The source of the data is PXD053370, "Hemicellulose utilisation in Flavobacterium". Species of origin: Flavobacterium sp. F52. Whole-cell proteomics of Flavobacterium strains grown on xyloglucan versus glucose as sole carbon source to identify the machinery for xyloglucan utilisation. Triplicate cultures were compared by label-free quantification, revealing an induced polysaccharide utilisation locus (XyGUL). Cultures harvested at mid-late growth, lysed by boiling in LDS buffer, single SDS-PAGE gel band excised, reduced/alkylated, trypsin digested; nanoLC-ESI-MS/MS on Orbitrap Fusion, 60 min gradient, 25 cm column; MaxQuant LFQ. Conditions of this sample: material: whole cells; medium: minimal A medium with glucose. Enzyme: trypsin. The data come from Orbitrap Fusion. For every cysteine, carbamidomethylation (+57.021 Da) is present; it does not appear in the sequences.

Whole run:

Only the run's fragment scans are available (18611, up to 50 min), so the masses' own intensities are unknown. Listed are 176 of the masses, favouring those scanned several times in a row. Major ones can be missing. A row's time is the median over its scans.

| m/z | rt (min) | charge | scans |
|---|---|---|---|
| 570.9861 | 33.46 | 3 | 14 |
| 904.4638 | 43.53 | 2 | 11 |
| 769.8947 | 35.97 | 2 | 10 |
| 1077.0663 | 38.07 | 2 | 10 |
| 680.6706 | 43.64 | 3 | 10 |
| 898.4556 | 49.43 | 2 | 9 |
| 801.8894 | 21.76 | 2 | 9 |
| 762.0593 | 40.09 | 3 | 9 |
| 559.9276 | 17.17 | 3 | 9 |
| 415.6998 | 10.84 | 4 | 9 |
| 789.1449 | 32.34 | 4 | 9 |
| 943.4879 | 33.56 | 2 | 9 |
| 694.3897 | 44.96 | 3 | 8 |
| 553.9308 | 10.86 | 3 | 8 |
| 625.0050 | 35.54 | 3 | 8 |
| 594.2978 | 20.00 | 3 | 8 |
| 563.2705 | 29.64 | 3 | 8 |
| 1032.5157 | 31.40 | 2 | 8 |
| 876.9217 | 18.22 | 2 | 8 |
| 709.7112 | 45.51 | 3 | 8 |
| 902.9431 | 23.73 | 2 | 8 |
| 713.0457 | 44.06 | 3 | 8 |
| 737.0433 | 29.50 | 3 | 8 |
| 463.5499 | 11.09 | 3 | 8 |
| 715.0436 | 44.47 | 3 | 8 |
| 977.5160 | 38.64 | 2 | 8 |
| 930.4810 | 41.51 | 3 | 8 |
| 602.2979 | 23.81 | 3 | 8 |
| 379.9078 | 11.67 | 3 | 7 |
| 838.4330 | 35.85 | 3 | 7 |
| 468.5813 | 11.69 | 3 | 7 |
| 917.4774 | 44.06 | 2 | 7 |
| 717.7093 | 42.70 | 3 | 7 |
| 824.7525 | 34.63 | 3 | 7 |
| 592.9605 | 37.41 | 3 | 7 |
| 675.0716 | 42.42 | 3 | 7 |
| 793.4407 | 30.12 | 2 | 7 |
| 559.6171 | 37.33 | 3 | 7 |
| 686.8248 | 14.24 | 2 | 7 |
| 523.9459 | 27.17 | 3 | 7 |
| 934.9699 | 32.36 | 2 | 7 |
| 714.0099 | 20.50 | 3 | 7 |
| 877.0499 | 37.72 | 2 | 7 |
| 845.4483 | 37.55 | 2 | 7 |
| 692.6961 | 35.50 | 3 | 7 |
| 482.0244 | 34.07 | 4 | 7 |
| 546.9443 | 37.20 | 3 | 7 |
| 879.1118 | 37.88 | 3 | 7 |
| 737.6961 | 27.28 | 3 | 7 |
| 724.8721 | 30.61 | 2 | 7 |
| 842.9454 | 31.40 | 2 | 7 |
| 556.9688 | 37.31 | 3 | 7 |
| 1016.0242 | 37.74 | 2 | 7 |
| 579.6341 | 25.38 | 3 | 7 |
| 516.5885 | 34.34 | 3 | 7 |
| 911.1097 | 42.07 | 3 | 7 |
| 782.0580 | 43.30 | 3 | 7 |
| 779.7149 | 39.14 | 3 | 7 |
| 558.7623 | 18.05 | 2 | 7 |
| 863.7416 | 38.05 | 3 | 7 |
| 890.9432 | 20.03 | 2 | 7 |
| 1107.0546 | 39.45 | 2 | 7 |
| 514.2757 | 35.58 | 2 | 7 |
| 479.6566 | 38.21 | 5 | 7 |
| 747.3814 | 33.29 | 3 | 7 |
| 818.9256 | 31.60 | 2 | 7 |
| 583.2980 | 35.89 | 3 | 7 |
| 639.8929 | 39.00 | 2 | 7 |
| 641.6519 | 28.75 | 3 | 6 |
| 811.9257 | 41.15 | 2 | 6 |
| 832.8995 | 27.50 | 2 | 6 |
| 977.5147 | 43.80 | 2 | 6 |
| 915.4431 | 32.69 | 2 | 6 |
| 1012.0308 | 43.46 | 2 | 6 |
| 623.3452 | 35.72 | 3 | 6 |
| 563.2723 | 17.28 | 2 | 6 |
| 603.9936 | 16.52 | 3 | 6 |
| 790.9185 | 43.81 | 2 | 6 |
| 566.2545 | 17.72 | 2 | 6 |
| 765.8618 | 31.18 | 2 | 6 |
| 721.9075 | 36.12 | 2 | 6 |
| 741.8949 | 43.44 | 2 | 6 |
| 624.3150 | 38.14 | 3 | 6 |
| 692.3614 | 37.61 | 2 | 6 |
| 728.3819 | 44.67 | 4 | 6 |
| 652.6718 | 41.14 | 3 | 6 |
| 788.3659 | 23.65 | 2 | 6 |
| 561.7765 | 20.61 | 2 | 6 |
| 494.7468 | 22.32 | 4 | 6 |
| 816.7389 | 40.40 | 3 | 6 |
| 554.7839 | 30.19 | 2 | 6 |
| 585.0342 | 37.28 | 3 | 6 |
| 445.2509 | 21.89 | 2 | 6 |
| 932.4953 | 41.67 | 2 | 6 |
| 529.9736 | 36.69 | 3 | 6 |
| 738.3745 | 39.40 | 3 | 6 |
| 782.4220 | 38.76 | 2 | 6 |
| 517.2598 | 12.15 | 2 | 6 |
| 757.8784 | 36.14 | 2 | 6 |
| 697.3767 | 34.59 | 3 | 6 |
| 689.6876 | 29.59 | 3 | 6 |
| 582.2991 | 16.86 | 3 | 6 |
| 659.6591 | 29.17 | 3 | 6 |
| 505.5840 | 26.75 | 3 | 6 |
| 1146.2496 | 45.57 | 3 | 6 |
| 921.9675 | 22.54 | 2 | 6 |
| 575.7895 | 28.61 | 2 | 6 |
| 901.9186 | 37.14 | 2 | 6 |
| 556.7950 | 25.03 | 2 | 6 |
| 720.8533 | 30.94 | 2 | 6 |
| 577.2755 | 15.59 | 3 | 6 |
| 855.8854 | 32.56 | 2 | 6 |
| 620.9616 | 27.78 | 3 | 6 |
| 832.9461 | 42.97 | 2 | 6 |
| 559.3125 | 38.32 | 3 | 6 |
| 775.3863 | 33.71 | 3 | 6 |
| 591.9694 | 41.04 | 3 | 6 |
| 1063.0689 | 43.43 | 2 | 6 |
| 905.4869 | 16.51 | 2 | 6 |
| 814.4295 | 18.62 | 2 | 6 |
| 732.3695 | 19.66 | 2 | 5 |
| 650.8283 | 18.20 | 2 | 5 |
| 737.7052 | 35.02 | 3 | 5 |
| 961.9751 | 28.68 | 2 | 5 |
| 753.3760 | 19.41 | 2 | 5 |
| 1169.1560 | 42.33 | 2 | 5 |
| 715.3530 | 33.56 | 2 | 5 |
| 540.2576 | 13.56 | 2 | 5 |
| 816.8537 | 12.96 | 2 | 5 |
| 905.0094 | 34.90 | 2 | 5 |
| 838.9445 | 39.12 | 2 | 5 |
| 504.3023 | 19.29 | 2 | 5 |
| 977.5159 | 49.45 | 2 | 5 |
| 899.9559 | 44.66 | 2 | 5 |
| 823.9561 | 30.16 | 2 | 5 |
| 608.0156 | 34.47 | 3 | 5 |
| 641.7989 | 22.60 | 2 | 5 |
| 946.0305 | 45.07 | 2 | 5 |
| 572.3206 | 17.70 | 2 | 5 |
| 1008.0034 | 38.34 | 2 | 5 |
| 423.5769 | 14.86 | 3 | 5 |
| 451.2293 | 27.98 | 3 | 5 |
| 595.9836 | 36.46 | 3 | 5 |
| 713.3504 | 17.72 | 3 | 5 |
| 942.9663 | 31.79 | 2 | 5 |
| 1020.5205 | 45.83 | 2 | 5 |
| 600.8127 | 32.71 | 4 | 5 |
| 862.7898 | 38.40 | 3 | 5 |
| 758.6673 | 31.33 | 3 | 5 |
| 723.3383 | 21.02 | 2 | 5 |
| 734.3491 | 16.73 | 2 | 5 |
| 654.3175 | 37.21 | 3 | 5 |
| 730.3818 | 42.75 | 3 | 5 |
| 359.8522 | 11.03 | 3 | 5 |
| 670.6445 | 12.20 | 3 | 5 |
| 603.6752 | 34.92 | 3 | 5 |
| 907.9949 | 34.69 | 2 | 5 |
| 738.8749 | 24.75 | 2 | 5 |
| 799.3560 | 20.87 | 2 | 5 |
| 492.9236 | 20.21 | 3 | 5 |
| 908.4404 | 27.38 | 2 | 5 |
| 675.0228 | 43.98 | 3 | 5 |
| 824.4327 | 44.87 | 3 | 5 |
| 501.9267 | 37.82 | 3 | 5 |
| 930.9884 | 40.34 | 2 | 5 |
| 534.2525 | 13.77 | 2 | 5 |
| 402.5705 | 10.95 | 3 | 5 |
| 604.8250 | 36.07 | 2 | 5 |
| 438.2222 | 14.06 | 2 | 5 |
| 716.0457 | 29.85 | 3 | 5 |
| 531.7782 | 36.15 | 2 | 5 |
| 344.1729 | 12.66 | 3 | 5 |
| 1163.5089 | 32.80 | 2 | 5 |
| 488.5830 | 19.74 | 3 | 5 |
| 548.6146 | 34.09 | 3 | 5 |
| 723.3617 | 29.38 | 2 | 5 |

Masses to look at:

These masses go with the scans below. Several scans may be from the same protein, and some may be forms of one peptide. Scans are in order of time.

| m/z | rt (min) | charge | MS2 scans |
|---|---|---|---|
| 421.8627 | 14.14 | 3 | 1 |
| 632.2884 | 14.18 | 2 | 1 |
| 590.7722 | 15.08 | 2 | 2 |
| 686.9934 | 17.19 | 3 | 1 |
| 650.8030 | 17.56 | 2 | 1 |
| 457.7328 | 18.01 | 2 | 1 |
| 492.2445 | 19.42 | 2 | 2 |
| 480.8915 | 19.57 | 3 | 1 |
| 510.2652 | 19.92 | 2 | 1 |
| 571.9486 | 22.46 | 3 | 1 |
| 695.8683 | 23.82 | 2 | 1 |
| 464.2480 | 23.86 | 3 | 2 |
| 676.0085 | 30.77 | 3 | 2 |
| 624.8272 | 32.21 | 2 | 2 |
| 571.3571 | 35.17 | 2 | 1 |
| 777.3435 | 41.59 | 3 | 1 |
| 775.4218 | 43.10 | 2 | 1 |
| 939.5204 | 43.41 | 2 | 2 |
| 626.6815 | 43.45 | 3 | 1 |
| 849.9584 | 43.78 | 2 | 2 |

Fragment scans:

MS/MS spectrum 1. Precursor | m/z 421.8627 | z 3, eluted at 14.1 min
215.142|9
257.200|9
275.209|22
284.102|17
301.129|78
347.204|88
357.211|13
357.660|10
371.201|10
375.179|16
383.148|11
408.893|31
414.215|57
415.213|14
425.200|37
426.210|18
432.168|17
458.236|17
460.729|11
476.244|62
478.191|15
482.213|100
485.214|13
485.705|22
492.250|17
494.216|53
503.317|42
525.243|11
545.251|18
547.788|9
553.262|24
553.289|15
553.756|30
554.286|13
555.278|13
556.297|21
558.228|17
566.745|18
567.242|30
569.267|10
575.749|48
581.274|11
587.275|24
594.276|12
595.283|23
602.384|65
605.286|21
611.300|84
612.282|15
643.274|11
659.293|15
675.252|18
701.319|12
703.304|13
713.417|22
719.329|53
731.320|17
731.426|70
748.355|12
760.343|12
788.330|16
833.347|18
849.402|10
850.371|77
Peptide: IYHMNEEATR
Chance of being right: 99%
Source protein: DUF4254 domain-containing protein (BWK62_05925, A0A246GBN7, Flavobacterium columnare)
Peak assignments: 347.204 [y3] | 383.148 [int. HMN] | 414.215 [b3] | 432.168 [int. YHM] | 458.236 [y4-H2O] | 476.244 [y4] | 485.214 [y8-H2O(2+)] | 485.705 [b8-H2O(2+)] | 494.216 [y8(2+)] | 545.251 [b4] | 566.745 [y9-H2O(2+)] | 567.242 [y9-NH3(2+)] | 575.749 [y9(2+)] | 587.275 [y5-H2O] | 605.286 [y5] | 659.293 [b5] | 701.319 [y6-H2O] | 719.329 [y6] | 760.343 [a6] | 788.330 [b6] | 833.347 [y7-NH3] | 850.371 [y7]

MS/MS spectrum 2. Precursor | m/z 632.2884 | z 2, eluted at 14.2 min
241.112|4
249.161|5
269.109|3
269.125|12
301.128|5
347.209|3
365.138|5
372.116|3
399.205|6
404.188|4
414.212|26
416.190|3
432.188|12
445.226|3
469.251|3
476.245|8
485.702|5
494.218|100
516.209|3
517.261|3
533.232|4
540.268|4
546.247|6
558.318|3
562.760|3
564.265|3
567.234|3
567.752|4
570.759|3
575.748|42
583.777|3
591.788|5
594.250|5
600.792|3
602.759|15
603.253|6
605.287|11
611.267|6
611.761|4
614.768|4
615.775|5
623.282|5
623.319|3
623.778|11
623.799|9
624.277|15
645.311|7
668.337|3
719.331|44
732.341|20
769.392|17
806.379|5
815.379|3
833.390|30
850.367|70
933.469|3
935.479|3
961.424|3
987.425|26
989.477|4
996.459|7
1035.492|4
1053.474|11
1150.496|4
Same neutral mass as scan 1, at another charge and at about the same time. Shared peaks include scan 1's b3, y4, y5, y6, y7, y8(2+) and y9(2+).
Peptide: IYHMNEEATR
Chance of being right: 99%
Source protein: DUF4254 domain-containing protein (BWK62_05925, A0A246GBN7, Flavobacterium columnare)
Peak assignments: 249.161 [a2] | 301.128 [int. YH] | 414.212 [b3] | 476.245 [y4] | 485.702 [b8-H2O(2+)] | 494.218 [y8(2+)] | 567.234 [y9-NH3(2+)] | 575.748 [y9(2+)] | 605.287 [y5] | 623.282 [precursor-H2O(2+)] | 623.778 [precursor-NH3(2+)] | 624.277 [precursor-NH3(2+)+i] | 719.331 [y6] | 850.367 [y7] | 987.425 [y8] | 1150.496 [y9]

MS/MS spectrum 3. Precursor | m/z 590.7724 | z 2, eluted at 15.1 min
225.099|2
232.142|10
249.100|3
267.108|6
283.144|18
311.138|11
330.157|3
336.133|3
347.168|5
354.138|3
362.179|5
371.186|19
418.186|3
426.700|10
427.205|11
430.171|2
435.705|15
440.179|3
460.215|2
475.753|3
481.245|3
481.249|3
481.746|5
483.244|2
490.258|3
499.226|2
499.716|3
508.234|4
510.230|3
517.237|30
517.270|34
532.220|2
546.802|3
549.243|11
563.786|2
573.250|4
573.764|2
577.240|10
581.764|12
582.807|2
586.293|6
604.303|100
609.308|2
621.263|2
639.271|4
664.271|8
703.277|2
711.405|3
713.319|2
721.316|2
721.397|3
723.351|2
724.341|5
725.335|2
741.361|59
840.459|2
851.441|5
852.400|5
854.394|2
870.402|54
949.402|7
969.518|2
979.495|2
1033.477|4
Peptide: FYEHSGIDGR
Chance of being right: 99%
Source protein: Penicillin-binding protein 1A (mrcA, A0AAC9CZG2, Flavobacterium anhuiense)
Peak assignments: 225.099 [int. HS] | 232.142 [y2] | 249.100 [int. EH-H2O] | 267.108 [int. EH] | 283.144 [a2] | 311.138 [b2] | 347.168 [y3] | 354.138 [int. EHS] | 362.179 [y7-H2O(2+)] | 371.186 [y7(2+)] | 426.700 [y8-H2O(2+)] | 427.205 [y8-H2O(2+)+i] | 430.171 [int. YEH] | 435.705 [y8(2+)] | 440.179 [b3] | 508.234 [y9-H2O(2+)] | 517.237 [y9(2+)] | 517.270 [y5] | 549.243 [a4] | 577.240 [b4] | 581.764 [precursor-H2O(2+)] | 586.293 [y6-H2O] | 604.303 [y6] | 664.271 [b5] | 703.277 [b6-H2O] | 723.351 [y7-H2O] | 724.341 [y7-NH3] | 741.361 [y7] | 852.400 [y8-H2O] | 870.402 [y8] | 949.402 [b8] | 1033.477 [y9]

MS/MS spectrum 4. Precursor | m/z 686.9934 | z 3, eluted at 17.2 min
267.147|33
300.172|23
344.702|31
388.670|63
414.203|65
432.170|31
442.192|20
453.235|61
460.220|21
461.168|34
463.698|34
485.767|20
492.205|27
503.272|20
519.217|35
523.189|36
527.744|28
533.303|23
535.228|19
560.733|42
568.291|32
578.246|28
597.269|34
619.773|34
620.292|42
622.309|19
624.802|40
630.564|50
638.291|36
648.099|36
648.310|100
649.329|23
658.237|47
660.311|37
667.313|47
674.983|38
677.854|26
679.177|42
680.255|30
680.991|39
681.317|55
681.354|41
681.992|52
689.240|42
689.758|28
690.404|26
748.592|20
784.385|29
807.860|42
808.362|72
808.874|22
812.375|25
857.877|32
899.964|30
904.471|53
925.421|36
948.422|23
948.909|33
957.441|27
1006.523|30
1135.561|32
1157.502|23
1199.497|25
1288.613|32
Peptide: RAGEFSYNETTDKDINAK
Chance of being right: 90%
Peak assignments: 344.702 [y6(2+)] | 414.203 [b4] | 503.272 [y9(2+)] | 519.217 [b9-NH3(2+)] | 578.246 [b10(2+)] | 619.773 [b11-H2O(2+)] | 624.802 [y11(2+)] | 648.310 [b6] | 680.991 [precursor-H2O(3+)] | 681.317 [precursor-NH3(3+)] | 807.860 [b14(2+)] | 808.362 [b14(2+)+i] | 904.471 [y8] | 925.421 [b8] | 948.422 [b17-NH3(2+)]

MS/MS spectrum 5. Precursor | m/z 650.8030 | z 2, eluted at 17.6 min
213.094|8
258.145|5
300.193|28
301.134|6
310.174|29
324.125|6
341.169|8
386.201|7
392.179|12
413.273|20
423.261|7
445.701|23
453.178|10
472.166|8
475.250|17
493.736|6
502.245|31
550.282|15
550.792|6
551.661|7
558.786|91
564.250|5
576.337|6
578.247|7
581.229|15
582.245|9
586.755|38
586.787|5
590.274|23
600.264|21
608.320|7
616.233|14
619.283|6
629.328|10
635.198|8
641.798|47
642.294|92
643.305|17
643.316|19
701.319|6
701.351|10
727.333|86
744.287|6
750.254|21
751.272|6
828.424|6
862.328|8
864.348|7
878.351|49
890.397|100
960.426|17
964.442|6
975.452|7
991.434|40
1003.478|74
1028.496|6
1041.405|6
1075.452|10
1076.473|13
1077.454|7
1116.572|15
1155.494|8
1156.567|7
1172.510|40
Peptide: KPDGSDYDIYK
Chance of being right: 99%
Source protein: Penicillin-binding protein 1A (mrcA, A0AAC9CZG2, Flavobacterium anhuiense)
Peak assignments: 310.174 [y2] | 392.179 [int. YDI] | 423.261 [y3] | 472.166 [int. PDGSD] | 578.247 [y10-NH3(2+)] | 582.245 [b6-H2O] | 586.755 [y10(2+)] | 600.264 [b6] | 641.798 [precursor-H2O(2+)] | 642.294 [precursor-NH3(2+)] | 701.351 [y5] | 878.351 [b8] | 960.426 [y8] | 991.434 [b9] | 1075.452 [y9] | 1155.494 [y10-NH3] | 1172.510 [y10]

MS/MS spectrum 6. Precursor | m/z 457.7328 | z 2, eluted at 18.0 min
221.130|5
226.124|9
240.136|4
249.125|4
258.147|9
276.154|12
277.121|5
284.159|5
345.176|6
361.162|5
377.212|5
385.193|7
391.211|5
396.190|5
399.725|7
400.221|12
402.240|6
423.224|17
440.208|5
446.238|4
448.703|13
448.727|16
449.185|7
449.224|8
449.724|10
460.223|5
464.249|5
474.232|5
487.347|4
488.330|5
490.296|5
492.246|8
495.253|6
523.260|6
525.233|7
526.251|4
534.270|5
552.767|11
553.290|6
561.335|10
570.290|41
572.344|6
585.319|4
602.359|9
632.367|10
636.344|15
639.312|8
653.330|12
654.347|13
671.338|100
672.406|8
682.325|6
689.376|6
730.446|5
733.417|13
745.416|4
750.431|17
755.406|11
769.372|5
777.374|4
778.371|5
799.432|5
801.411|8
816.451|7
Peptide: DKTFFEK
Chance of being right: 99%
Source protein: Phosphoserine phosphatase (SAMN02927916_0766, A0ABY0LAV8, Flavobacterium anhuiense)
Peak assignments: 221.130 [int. TF-CO] | 249.125 [int. TF] | 258.147 [y2-H2O] | 276.154 [y2] | 345.176 [b3] | 391.211 [y6-H2O(2+)] | 396.190 [int. TFF] | 400.221 [y6(2+)] | 423.224 [y3] | 448.727 [precursor-H2O(2+)] | 449.224 [precursor-NH3(2+)] | 464.249 [a4] | 474.232 [b4-H2O] | 492.246 [b4] | 525.233 [int. TFFE] | 570.290 [y4] | 639.312 [b5] | 653.330 [y5-H2O] | 671.338 [y5] | 799.432 [y6]

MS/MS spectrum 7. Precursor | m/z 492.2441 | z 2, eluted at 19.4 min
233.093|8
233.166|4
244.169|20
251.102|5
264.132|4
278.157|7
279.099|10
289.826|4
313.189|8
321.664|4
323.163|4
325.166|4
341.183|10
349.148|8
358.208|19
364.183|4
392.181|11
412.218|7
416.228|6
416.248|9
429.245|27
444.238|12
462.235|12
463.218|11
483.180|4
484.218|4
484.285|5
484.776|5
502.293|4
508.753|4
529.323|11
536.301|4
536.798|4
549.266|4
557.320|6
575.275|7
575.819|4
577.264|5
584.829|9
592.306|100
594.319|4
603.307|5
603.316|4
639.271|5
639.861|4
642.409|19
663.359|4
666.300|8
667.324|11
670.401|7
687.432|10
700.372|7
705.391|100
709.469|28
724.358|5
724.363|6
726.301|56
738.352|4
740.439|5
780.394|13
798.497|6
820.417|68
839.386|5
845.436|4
Peptide: YDIYANPK
Chance of being right: 99%
Peak assignments: 251.102 [a2] | 279.099 [b2] | 341.183 [y3-NH3] | 349.148 [int. YAN] | 358.208 [y3] | 364.183 [a3] | 392.181 [b3] | 412.218 [y4-NH3] | 429.245 [y4] | 462.235 [int. IYAN] | 463.218 [int. DIYA] | 575.275 [y5-NH3] | 592.306 [y5] | 705.391 [y6] | 820.417 [y7]

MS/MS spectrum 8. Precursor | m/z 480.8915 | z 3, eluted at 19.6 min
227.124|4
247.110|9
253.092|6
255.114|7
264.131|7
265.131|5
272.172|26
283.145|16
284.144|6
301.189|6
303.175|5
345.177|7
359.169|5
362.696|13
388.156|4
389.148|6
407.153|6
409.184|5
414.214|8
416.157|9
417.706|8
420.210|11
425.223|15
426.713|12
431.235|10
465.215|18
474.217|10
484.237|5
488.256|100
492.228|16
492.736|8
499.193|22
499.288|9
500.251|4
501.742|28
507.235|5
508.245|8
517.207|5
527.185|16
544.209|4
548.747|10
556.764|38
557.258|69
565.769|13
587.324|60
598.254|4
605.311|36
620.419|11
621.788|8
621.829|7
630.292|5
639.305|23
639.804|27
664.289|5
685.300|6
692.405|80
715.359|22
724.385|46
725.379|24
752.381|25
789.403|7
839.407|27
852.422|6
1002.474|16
Peptide: YFQYDHVGQGAR
Chance of being right: 99%
Source protein: Penicillin-binding protein 1A (mrcA, A0AAC9CZG2, Flavobacterium anhuiense)
Peak assignments: 253.092 [int. DH] | 283.145 [a2] | 303.175 [y3] | 362.696 [y7(2+)] | 407.153 [int. QYD] | 409.184 [int. DHVG] | 414.214 [y4-NH3] | 416.157 [int. YDH] | 420.210 [y8(2+)] | 431.235 [y4] | 488.256 [y5] | 492.736 [y9-H2O(2+)] | 501.742 [y9(2+)] | 556.764 [y10-H2O(2+)] | 557.258 [y10-NH3(2+)] | 565.769 [y10(2+)] | 587.324 [y6] | 598.254 [b10(2+)] | 630.292 [y11-H2O(2+)] | 639.305 [y11(2+)] | 639.804 [y11(2+)+i] | 724.385 [y7] | 839.407 [y8] | 1002.474 [y9]

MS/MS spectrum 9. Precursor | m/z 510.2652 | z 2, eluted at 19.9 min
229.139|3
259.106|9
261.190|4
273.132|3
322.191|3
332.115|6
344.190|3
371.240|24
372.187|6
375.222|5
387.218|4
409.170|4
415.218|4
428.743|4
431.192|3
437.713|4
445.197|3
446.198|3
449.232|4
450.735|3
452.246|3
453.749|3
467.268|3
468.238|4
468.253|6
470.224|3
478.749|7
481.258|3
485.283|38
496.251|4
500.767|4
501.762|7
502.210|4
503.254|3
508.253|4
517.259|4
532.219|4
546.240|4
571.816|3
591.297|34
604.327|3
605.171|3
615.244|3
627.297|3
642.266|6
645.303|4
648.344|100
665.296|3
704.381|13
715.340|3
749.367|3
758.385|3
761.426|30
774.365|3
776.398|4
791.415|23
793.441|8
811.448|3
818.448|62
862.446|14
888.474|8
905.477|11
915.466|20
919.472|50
Peptide: NSGLYNPVR
Chance of being right: 99%
Source protein: Penicillin-binding protein 1A (mrcA, A0AAC9CZG2, Flavobacterium anhuiense)
Peak assignments: 259.106 [b3] | 344.190 [a4] | 371.240 [y3] | 372.187 [b4] | 467.268 [y4-H2O] | 468.253 [y4-NH3] | 485.283 [y4] | 648.344 [y5] | 761.426 [y6] | 818.448 [y7] | 905.477 [y8]

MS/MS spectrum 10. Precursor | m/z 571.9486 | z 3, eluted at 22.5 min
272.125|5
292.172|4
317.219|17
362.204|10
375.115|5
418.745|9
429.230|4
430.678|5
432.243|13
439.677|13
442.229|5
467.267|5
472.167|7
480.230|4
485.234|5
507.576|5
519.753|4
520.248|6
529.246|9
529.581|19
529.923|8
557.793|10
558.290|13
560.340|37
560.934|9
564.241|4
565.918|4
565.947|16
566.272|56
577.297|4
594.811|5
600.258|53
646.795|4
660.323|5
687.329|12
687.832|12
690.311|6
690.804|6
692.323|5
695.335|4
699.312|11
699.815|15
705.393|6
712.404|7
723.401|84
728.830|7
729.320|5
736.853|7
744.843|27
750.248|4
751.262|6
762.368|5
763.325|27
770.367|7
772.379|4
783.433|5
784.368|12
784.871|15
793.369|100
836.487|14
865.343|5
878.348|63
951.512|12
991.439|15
Against scan 5, the neutral mass is about 413.23 Da heavier. Shared peaks include scan 5's b6, b8 and b9. Moved by the same mass, divided by the ion's charge: scan 5's y2 to 723.401 (y6 here), y3 to 836.487 (y7 here), y10(2+) to 793.369 (y14(2+) here).
Peptide: KPDGSDYDIYKDGLK
Chance of being right: 99%
Source protein: Penicillin-binding protein 1A (mrcA, A0AAC9CZG2, Flavobacterium anhuiense)
Peak assignments: 317.219 [y3] | 362.204 [y6(2+)] | 375.115 [int. DGSD] | 418.745 [y7(2+)] | 430.678 [b8-H2O(2+)] | 432.243 [y4] | 439.677 [b8(2+)] | 472.167 [int. PDGSD] | 485.234 [b5] | 529.246 [y14(3+)] | 557.793 [y9(2+)] | 558.290 [y9(2+)+i] | 560.340 [y5] | 565.947 [precursor-H2O(3+)] | 566.272 [precursor-NH3(3+)] | 600.258 [b6] | 687.329 [y12(2+)] | 687.832 [y12(2+)+i] | 690.311 [b12-H2O(2+)] | 690.804 [b12-NH3(2+)] | 699.312 [b12(2+)] | 699.815 [b12(2+)+i] | 705.393 [y6-H2O] | 723.401 [y6] | 744.843 [y13(2+)] | 763.325 [b7] | 784.368 [b14(2+)] | 784.871 [b14(2+)+i] | 793.369 [y14(2+)] | 836.487 [y7] | 878.348 [b8] | 951.512 [y8] | 991.439 [b9]

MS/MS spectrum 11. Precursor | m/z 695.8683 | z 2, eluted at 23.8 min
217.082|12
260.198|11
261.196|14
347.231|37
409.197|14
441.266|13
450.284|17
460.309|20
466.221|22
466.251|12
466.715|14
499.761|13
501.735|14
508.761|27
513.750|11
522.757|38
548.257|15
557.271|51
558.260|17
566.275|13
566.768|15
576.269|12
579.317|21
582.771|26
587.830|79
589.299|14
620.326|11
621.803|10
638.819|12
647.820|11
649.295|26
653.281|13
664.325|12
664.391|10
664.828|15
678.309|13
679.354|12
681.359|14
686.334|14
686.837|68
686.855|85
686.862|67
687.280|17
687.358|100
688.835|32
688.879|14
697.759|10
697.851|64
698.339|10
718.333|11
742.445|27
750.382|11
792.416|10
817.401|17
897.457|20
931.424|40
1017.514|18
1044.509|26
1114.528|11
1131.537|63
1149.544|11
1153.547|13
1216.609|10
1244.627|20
Peptide: SEFERPANLSIK
Chance of being right: 99%
Source protein: Penicillin-binding protein 1A (mrcA, A0AAC9CZG2, Flavobacterium anhuiense)
Peak assignments: 217.082 [b2] | 260.198 [y2] | 347.231 [y3] | 409.197 [b7(2+)] | 441.266 [y8-NH3(2+)] | 460.309 [y4] | 466.221 [b8(2+)] | 513.750 [b9-H2O(2+)] | 522.757 [b9(2+)] | 557.271 [b10-H2O(2+)] | 566.275 [b10(2+)] | 579.317 [y10-NH3(2+)] | 587.830 [y10(2+)] | 649.295 [b5] | 686.862 [precursor-H2O(2+)] | 687.358 [precursor-NH3(2+)] | 742.445 [y7] | 931.424 [b8] | 1044.509 [b9] | 1114.528 [b10-NH3] | 1131.537 [b10] | 1244.627 [b11]

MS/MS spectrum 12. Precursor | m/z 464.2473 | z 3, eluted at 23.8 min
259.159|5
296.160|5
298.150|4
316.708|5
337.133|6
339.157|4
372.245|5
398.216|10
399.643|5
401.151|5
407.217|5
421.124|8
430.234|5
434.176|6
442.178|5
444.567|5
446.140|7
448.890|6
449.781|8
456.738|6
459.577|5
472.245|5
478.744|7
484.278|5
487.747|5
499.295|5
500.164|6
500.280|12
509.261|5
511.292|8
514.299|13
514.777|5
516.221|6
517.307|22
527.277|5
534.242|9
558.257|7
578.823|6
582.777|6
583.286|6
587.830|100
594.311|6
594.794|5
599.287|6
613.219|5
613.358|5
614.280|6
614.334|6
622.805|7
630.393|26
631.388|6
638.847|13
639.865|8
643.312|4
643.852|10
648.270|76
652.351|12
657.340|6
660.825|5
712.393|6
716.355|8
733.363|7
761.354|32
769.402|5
Peptide: SEFERPANLSIK
Chance of being right: 90%
Source protein: Penicillin-binding protein 1A (mrcA, A0AAC9CZG2, Flavobacterium anhuiense)
Peak assignments: 449.781 [y8(2+)] | 514.299 [y9(2+)] | 578.823 [y10-H2O(2+)] | 587.830 [y10(2+)] | 622.805 [b11(2+)] | 643.852 [y11-NH3(2+)] | 652.351 [y11(2+)]

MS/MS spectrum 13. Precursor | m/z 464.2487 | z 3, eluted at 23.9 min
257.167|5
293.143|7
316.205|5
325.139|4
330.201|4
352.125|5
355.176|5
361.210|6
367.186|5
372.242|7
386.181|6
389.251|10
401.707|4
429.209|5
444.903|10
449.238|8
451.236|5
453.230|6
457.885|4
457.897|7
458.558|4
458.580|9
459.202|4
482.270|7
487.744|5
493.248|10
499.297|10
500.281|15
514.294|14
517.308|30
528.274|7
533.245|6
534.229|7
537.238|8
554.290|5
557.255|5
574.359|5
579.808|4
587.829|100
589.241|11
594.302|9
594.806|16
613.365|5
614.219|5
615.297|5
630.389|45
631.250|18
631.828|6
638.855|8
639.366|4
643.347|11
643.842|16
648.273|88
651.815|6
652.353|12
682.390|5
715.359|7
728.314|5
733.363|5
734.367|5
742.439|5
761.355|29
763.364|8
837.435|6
The same precursor as scan 12 and at about the same time. Shared peaks include that scan's y9(2+), y10(2+) and y11(2+).
Peptide: SEFERPANLSIK
Chance of being right: 90%
Source protein: Penicillin-binding protein 1A (mrcA, A0AAC9CZG2, Flavobacterium anhuiense)
Peak assignments: 330.201 [y3-NH3] | 514.294 [y9(2+)] | 574.359 [y5] | 587.829 [y10(2+)] | 643.347 [y11-H2O(2+)] | 643.842 [y11-NH3(2+)] | 652.353 [y11(2+)] | 742.439 [y7]

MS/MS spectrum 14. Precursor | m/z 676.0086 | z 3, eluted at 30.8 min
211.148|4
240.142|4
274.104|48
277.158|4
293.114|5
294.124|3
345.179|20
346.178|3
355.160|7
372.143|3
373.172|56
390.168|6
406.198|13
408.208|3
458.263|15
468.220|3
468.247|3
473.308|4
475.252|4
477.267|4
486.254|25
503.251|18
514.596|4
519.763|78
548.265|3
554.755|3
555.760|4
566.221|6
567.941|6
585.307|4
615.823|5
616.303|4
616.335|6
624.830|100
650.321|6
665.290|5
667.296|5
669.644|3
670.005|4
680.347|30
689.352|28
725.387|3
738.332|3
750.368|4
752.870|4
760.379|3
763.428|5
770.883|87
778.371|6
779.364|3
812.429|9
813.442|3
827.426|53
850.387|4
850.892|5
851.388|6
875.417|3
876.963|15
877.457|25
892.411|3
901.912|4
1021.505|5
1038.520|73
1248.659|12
Peptide: SGEVIYEPIPESHDVLNK
Chance of being right: 99%
Source protein: Penicillin-binding protein 1A (mrcA, A0AAC9CZG2, Flavobacterium anhuiense)
Peak assignments: 274.104 [b3] | 293.114 [int. YE] | 345.179 [a4] | 355.160 [b4-H2O] | 373.172 [b4] | 390.168 [int. YEP] | 406.198 [int. IYE] | 458.263 [a5] | 468.247 [b5-H2O] | 473.308 [y4] | 486.254 [b5] | 503.251 [int. IYEP] | 519.763 [y9(2+)] | 566.221 [int. PESHD] | 615.823 [y11-H2O(2+)] | 624.830 [y11(2+)] | 665.290 [int. PESHDV] | 670.005 [precursor-H2O(3+)] | 680.347 [y12-H2O(2+)] | 689.352 [y12(2+)] | 725.387 [y6] | 750.368 [a7] | 770.883 [y13(2+)] | 778.371 [b7] | 812.429 [y7] | 827.426 [y14(2+)] | 875.417 [b8] | 876.963 [y15(2+)] | 877.457 [y15(2+)+i] | 1021.505 [y9-NH3] | 1038.520 [y9] | 1248.659 [y11]

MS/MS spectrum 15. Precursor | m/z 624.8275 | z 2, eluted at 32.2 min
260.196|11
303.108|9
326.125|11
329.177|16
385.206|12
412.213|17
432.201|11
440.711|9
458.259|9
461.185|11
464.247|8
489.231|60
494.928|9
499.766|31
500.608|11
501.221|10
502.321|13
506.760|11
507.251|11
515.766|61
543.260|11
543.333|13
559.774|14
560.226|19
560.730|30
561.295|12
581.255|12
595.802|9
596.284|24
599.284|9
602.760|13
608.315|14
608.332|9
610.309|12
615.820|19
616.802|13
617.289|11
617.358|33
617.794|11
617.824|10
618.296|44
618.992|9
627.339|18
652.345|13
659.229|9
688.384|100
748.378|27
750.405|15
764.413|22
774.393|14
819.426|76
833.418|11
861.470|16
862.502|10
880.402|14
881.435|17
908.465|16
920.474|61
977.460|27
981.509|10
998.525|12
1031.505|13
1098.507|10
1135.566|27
Peptide: LSQTMADELLK
Chance of being right: 99%
Peak assignments: 260.196 [y2] | 329.177 [b3] | 412.213 [b4-H2O] | 502.321 [y4] | 515.766 [y9-H2O(2+)] | 543.260 [b5-H2O] | 559.774 [y10-NH3(2+)] | 615.820 [precursor-H2O(2+)] | 617.358 [y5] | 688.384 [y6] | 819.426 [y7] | 920.474 [y8] | 1031.505 [y9-NH3] | 1135.566 [y10]

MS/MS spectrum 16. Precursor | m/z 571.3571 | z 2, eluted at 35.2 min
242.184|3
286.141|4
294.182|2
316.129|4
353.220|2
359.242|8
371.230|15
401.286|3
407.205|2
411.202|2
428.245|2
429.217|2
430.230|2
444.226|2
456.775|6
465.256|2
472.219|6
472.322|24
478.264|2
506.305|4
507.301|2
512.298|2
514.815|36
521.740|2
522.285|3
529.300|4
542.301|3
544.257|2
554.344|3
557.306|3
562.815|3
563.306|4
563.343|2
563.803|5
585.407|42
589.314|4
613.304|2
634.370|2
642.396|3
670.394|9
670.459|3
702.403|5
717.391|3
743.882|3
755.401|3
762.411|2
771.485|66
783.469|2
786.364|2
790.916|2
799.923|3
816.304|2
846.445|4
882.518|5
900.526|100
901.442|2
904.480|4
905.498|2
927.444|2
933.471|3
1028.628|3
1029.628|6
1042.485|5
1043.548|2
Peptide: IKEWIIAIR
Chance of being right: 99%
Source protein: Penicillin-binding protein 1A (mrcA, A0AAC9CZG2, Flavobacterium anhuiense)
Peak assignments: 242.184 [b2] | 316.129 [int. EW] | 353.220 [b3-H2O] | 359.242 [y3] | 371.230 [b3] | 444.226 [int. KEW] | 472.322 [y4] | 506.305 [y8-NH3(2+)] | 514.815 [y8(2+)] | 557.306 [b4] | 585.407 [y5] | 642.396 [a5] | 670.394 [b5] | 771.485 [y6] | 783.469 [b6] | 882.518 [y7-H2O] | 900.526 [y7] | 1028.628 [y8]

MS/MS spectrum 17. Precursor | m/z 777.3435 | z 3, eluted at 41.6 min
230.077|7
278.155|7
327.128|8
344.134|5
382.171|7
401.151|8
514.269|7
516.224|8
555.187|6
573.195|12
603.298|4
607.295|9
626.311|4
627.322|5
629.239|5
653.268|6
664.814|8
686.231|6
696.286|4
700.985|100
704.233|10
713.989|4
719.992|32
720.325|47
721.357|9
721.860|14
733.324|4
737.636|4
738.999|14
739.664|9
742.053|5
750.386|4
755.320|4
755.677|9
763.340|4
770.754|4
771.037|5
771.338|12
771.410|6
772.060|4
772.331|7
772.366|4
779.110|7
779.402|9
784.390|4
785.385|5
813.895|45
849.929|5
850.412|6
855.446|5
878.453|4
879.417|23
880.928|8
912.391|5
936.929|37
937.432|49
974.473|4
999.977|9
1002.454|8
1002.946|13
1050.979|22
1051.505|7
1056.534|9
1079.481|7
Peptide: DGGPMDMGQIDADKMYDIVMK
Chance of being right: 99%
Peak assignments: 230.077 [b3] | 278.155 [y2] | 327.128 [b4] | 401.151 [int. GPMD] | 514.269 [y8(2+)] | 555.187 [b6-H2O] | 573.195 [b6] | 607.295 [y10(2+)] | 664.814 [y11(2+)] | 686.231 [b7-H2O] | 700.985 [y18(3+)] | 704.233 [b7] | 719.992 [y19(3+)] | 720.325 [y19(3+)+i] | 721.357 [y12(2+)] | 721.860 [y12(2+)+i] | 738.999 [y20(3+)] | 750.386 [y6-H2O] | 771.338 [precursor-H2O(3+)] | 785.385 [y13(2+)] | 813.895 [y14(2+)] | 879.417 [y15(2+)] | 936.929 [y16(2+)] | 937.432 [y16(2+)+i] | 1002.454 [y17(2+)] | 1050.979 [y18(2+)] | 1079.481 [y19(2+)]

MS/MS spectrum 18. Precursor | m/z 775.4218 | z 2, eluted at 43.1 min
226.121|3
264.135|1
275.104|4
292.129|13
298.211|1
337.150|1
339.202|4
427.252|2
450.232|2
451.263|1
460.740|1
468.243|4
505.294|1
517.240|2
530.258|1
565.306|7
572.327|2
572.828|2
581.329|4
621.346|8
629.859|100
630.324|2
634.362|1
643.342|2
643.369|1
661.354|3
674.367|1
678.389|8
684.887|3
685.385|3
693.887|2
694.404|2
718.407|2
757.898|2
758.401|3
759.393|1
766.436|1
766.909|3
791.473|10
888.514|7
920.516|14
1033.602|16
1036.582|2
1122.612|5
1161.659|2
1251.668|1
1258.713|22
Peptide: YQPQLELLNYLR
Chance of being right: 99%
Source protein: Phosphoserine phosphatase (SAMN02927916_0766, A0ABY0LAV8, Flavobacterium anhuiense)
Peak assignments: 264.135 [a2] | 275.104 [b2-NH3] | 292.129 [b2] | 339.202 [int. PQL] | 451.263 [y3] | 468.243 [int. PQLE] | 517.240 [b4] | 565.306 [y4] | 572.327 [y9-H2O(2+)] | 572.828 [y9-H2O(2+)+i] | 581.329 [y9(2+)] | 621.346 [y10-NH3(2+)] | 629.859 [y10(2+)] | 630.324 [b5] | 661.354 [y5-NH3] | 678.389 [y5] | 684.887 [y11-H2O(2+)] | 685.385 [y11-H2O(2+)+i] | 693.887 [y11(2+)] | 766.909 [precursor-NH3(2+)] | 791.473 [y6] | 920.516 [y7] | 1033.602 [y8] | 1161.659 [y9] | 1258.713 [y10]

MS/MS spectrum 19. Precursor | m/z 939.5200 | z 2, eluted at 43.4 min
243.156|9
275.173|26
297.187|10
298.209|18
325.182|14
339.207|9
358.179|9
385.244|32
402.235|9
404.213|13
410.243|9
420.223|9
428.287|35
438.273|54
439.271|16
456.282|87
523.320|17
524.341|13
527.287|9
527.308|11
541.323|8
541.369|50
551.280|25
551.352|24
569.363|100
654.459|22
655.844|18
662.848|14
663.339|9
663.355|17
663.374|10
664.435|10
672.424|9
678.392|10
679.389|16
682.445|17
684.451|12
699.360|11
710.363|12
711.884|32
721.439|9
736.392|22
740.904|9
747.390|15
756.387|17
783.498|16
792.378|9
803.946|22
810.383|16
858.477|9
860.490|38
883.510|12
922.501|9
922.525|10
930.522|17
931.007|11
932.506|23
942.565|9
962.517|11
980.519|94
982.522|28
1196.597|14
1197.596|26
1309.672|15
Peptide: GTILAIITDPFGKFEQK
Chance of being right: 99%
Source protein: Succinylglutamate desuccinylase / Aspartoacylase family protein (BB050_01836, A0AAC9D1Z7, Flavobacterium anhuiense)
Peak assignments: 275.173 [y2] | 385.244 [b4] | 404.213 [y3] | 428.287 [a5] | 438.273 [b5-H2O] | 456.282 [b5] | 541.369 [a6] | 551.280 [y4] | 551.352 [b6-H2O] | 569.363 [b6] | 664.435 [b7-H2O] | 679.389 [y5] | 682.445 [b7] | 711.884 [y12(2+)] | 736.392 [y6] | 747.390 [y13(2+)] | 783.498 [b8] | 803.946 [y14(2+)] | 860.490 [y15(2+)] | 930.522 [precursor-H2O(2+)] | 931.007 [precursor-NH3(2+)] | 962.517 [y8-H2O] | 980.519 [y8] | 1196.597 [y10] | 1309.672 [y11]

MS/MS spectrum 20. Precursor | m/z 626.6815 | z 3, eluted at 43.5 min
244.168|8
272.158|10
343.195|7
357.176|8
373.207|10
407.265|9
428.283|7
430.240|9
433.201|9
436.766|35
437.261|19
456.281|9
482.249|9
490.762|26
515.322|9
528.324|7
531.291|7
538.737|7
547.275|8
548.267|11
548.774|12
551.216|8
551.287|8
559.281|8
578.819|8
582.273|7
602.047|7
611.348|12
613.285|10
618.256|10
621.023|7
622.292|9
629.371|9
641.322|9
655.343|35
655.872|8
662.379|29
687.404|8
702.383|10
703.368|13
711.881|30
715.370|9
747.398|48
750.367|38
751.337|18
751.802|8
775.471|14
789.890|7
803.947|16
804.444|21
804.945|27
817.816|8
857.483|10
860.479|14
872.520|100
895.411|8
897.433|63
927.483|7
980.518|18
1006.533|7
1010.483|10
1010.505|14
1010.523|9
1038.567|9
Same neutral mass as scan 19, at another charge and at about the same time. Recurring here: scan 19's b5, y4, y8, y12(2+), y13(2+), y14(2+) and y15(2+).
Peptide: GTILAIITDPFGKFEQK
Chance of being right: 99%
Source protein: Succinylglutamate desuccinylase / Aspartoacylase family protein (BB050_01836, A0AAC9D1Z7, Flavobacterium anhuiense)
Peak assignments: 244.168 [a3] | 272.158 [b3] | 428.283 [a5] | 456.281 [b5] | 482.249 [y8-NH3(2+)] | 490.762 [y8(2+)] | 548.267 [y9(2+)] | 548.774 [y9(2+)+i] | 551.287 [y4] | 655.343 [y11(2+)] | 655.872 [b13-NH3(2+)] | 703.368 [y12-NH3(2+)] | 711.881 [y12(2+)] | 747.398 [y13(2+)] | 803.947 [y14(2+)] | 804.444 [y14(2+)+i] | 804.945 [y14(2+)+2i] | 860.479 [y15(2+)] | 980.518 [y8]

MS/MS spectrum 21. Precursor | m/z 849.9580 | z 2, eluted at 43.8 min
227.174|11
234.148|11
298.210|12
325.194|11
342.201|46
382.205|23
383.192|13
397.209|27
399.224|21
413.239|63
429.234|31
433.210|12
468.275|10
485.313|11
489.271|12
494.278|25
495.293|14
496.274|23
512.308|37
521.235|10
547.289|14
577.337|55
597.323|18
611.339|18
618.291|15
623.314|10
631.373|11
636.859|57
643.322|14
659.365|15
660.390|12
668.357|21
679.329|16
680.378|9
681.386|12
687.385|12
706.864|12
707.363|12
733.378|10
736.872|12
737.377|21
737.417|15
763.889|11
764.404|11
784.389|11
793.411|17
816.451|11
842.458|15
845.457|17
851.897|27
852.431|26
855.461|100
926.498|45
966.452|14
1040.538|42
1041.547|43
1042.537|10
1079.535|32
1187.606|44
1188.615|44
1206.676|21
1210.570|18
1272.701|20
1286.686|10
Peptide: VLADIFNAPFTLYSK
Chance of being right: 99%
Source protein: Succinylglutamate desuccinylase / Aspartoacylase family protein (BB050_01836, A0AAC9D1Z7, Flavobacterium anhuiense)
Peak assignments: 234.148 [y2] | 397.209 [y3] | 399.224 [b4] | 413.239 [int. LADI] | 512.308 [b5] | 611.339 [y5] | 855.461 [y7] | 926.498 [y8] | 1040.538 [y9] | 1041.547 [y9+i] | 1187.606 [y10] | 1188.615 [y10+i]

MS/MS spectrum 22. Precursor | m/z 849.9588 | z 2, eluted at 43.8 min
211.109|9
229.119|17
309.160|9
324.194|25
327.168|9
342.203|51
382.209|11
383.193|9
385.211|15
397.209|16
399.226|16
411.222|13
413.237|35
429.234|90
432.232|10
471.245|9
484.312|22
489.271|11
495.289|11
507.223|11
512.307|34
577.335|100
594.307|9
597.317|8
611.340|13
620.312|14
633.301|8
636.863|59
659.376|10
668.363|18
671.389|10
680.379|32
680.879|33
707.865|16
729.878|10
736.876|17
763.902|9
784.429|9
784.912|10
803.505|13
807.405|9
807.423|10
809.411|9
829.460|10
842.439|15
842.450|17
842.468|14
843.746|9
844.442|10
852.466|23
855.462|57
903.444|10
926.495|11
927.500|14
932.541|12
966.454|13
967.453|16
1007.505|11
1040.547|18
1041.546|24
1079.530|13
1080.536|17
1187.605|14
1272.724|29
The same precursor as scan 21 and at about the same time. Shared peaks include scan 21's b4, b5, y3, y5, y7, y8, y9 and y10.
Peptide: VLADIFNAPFTLYSK
Chance of being right: 99%
Source protein: Succinylglutamate desuccinylase / Aspartoacylase family protein (BB050_01836, A0AAC9D1Z7, Flavobacterium anhuiense)
Peak assignments: 397.209 [y3] | 399.226 [b4] | 484.312 [a5] | 512.307 [b5] | 594.307 [y10(2+)] | 611.340 [y5] | 659.376 [b6] | 855.462 [y7] | 926.495 [y8] | 1040.547 [y9] | 1187.605 [y10]

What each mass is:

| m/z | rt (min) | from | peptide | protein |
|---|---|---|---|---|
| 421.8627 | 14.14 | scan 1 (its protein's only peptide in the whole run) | IYHMNEEATR | DUF4254 domain-containing protein (A0A246GBN7) (rests on one peptide) |
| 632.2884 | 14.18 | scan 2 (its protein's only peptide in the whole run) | IYHMNEEATR | DUF4254 domain-containing protein (A0A246GBN7) (rests on one peptide) |
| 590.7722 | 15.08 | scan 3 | FYEHSGIDGR | mrcA |
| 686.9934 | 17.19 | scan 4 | RAGEFSYNETTDKDINAK | - |
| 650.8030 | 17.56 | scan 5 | KPDGSDYDIYK | mrcA |
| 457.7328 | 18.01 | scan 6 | DKTFFEK | Phosphoserine phosphatase (A0ABY0LAV8) |
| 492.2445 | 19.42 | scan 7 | YDIYANPK | - |
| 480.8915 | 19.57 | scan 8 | YFQYDHVGQGAR | mrcA |
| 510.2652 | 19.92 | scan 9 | NSGLYNPVR | mrcA |
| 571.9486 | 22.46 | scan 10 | KPDGSDYDIYKDGLK | mrcA |
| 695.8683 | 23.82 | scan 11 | SEFERPANLSIK | mrcA |
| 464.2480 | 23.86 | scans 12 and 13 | SEFERPANLSIK | mrcA |
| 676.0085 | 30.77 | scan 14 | SGEVIYEPIPESHDVLNK | mrcA |
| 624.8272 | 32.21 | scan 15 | LSQTMADELLK | - |
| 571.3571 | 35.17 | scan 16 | IKEWIIAIR | mrcA |
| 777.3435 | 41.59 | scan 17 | DGGPMDMGQIDADKMYDIVMK | - |
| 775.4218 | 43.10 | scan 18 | YQPQLELLNYLR | Phosphoserine phosphatase (A0ABY0LAV8) |
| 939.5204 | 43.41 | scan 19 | GTILAIITDPFGKFEQK | Succinylglutamate desuccinylase / Aspartoacylase family protein (A0AAC9D1Z7) |
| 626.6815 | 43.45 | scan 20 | GTILAIITDPFGKFEQK | Succinylglutamate desuccinylase / Aspartoacylase family protein (A0AAC9D1Z7) |
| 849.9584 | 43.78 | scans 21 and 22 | VLADIFNAPFTLYSK | Succinylglutamate desuccinylase / Aspartoacylase family protein (A0AAC9D1Z7) |

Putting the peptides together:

- Scans 3, 5, 8, 9, 10, 11, 12, 13, 14 and 16: 8 peptides of Penicillin-binding protein 1A (mrcA, A0AAC9CZG2, Flavobacterium anhuiense). These scans cover residues 103-112, 155-163, 219-227, 296-310, 446-457, 597-614 and 730-741 of its 766 residues.
- Scans 6 and 18: 2 peptides of Phosphoserine phosphatase (SAMN02927916_0766, A0ABY0LAV8, Flavobacterium anhuiense). These scans cover residues 125-131 and 178-189 of its 338 residues.
- Scans 19, 20, 21 and 22: 2 peptides of Succinylglutamate desuccinylase / Aspartoacylase family protein (BB050_01836, A0AAC9D1Z7, Flavobacterium anhuiense). These scans cover residues 166-180 and 273-289 of its 326 residues.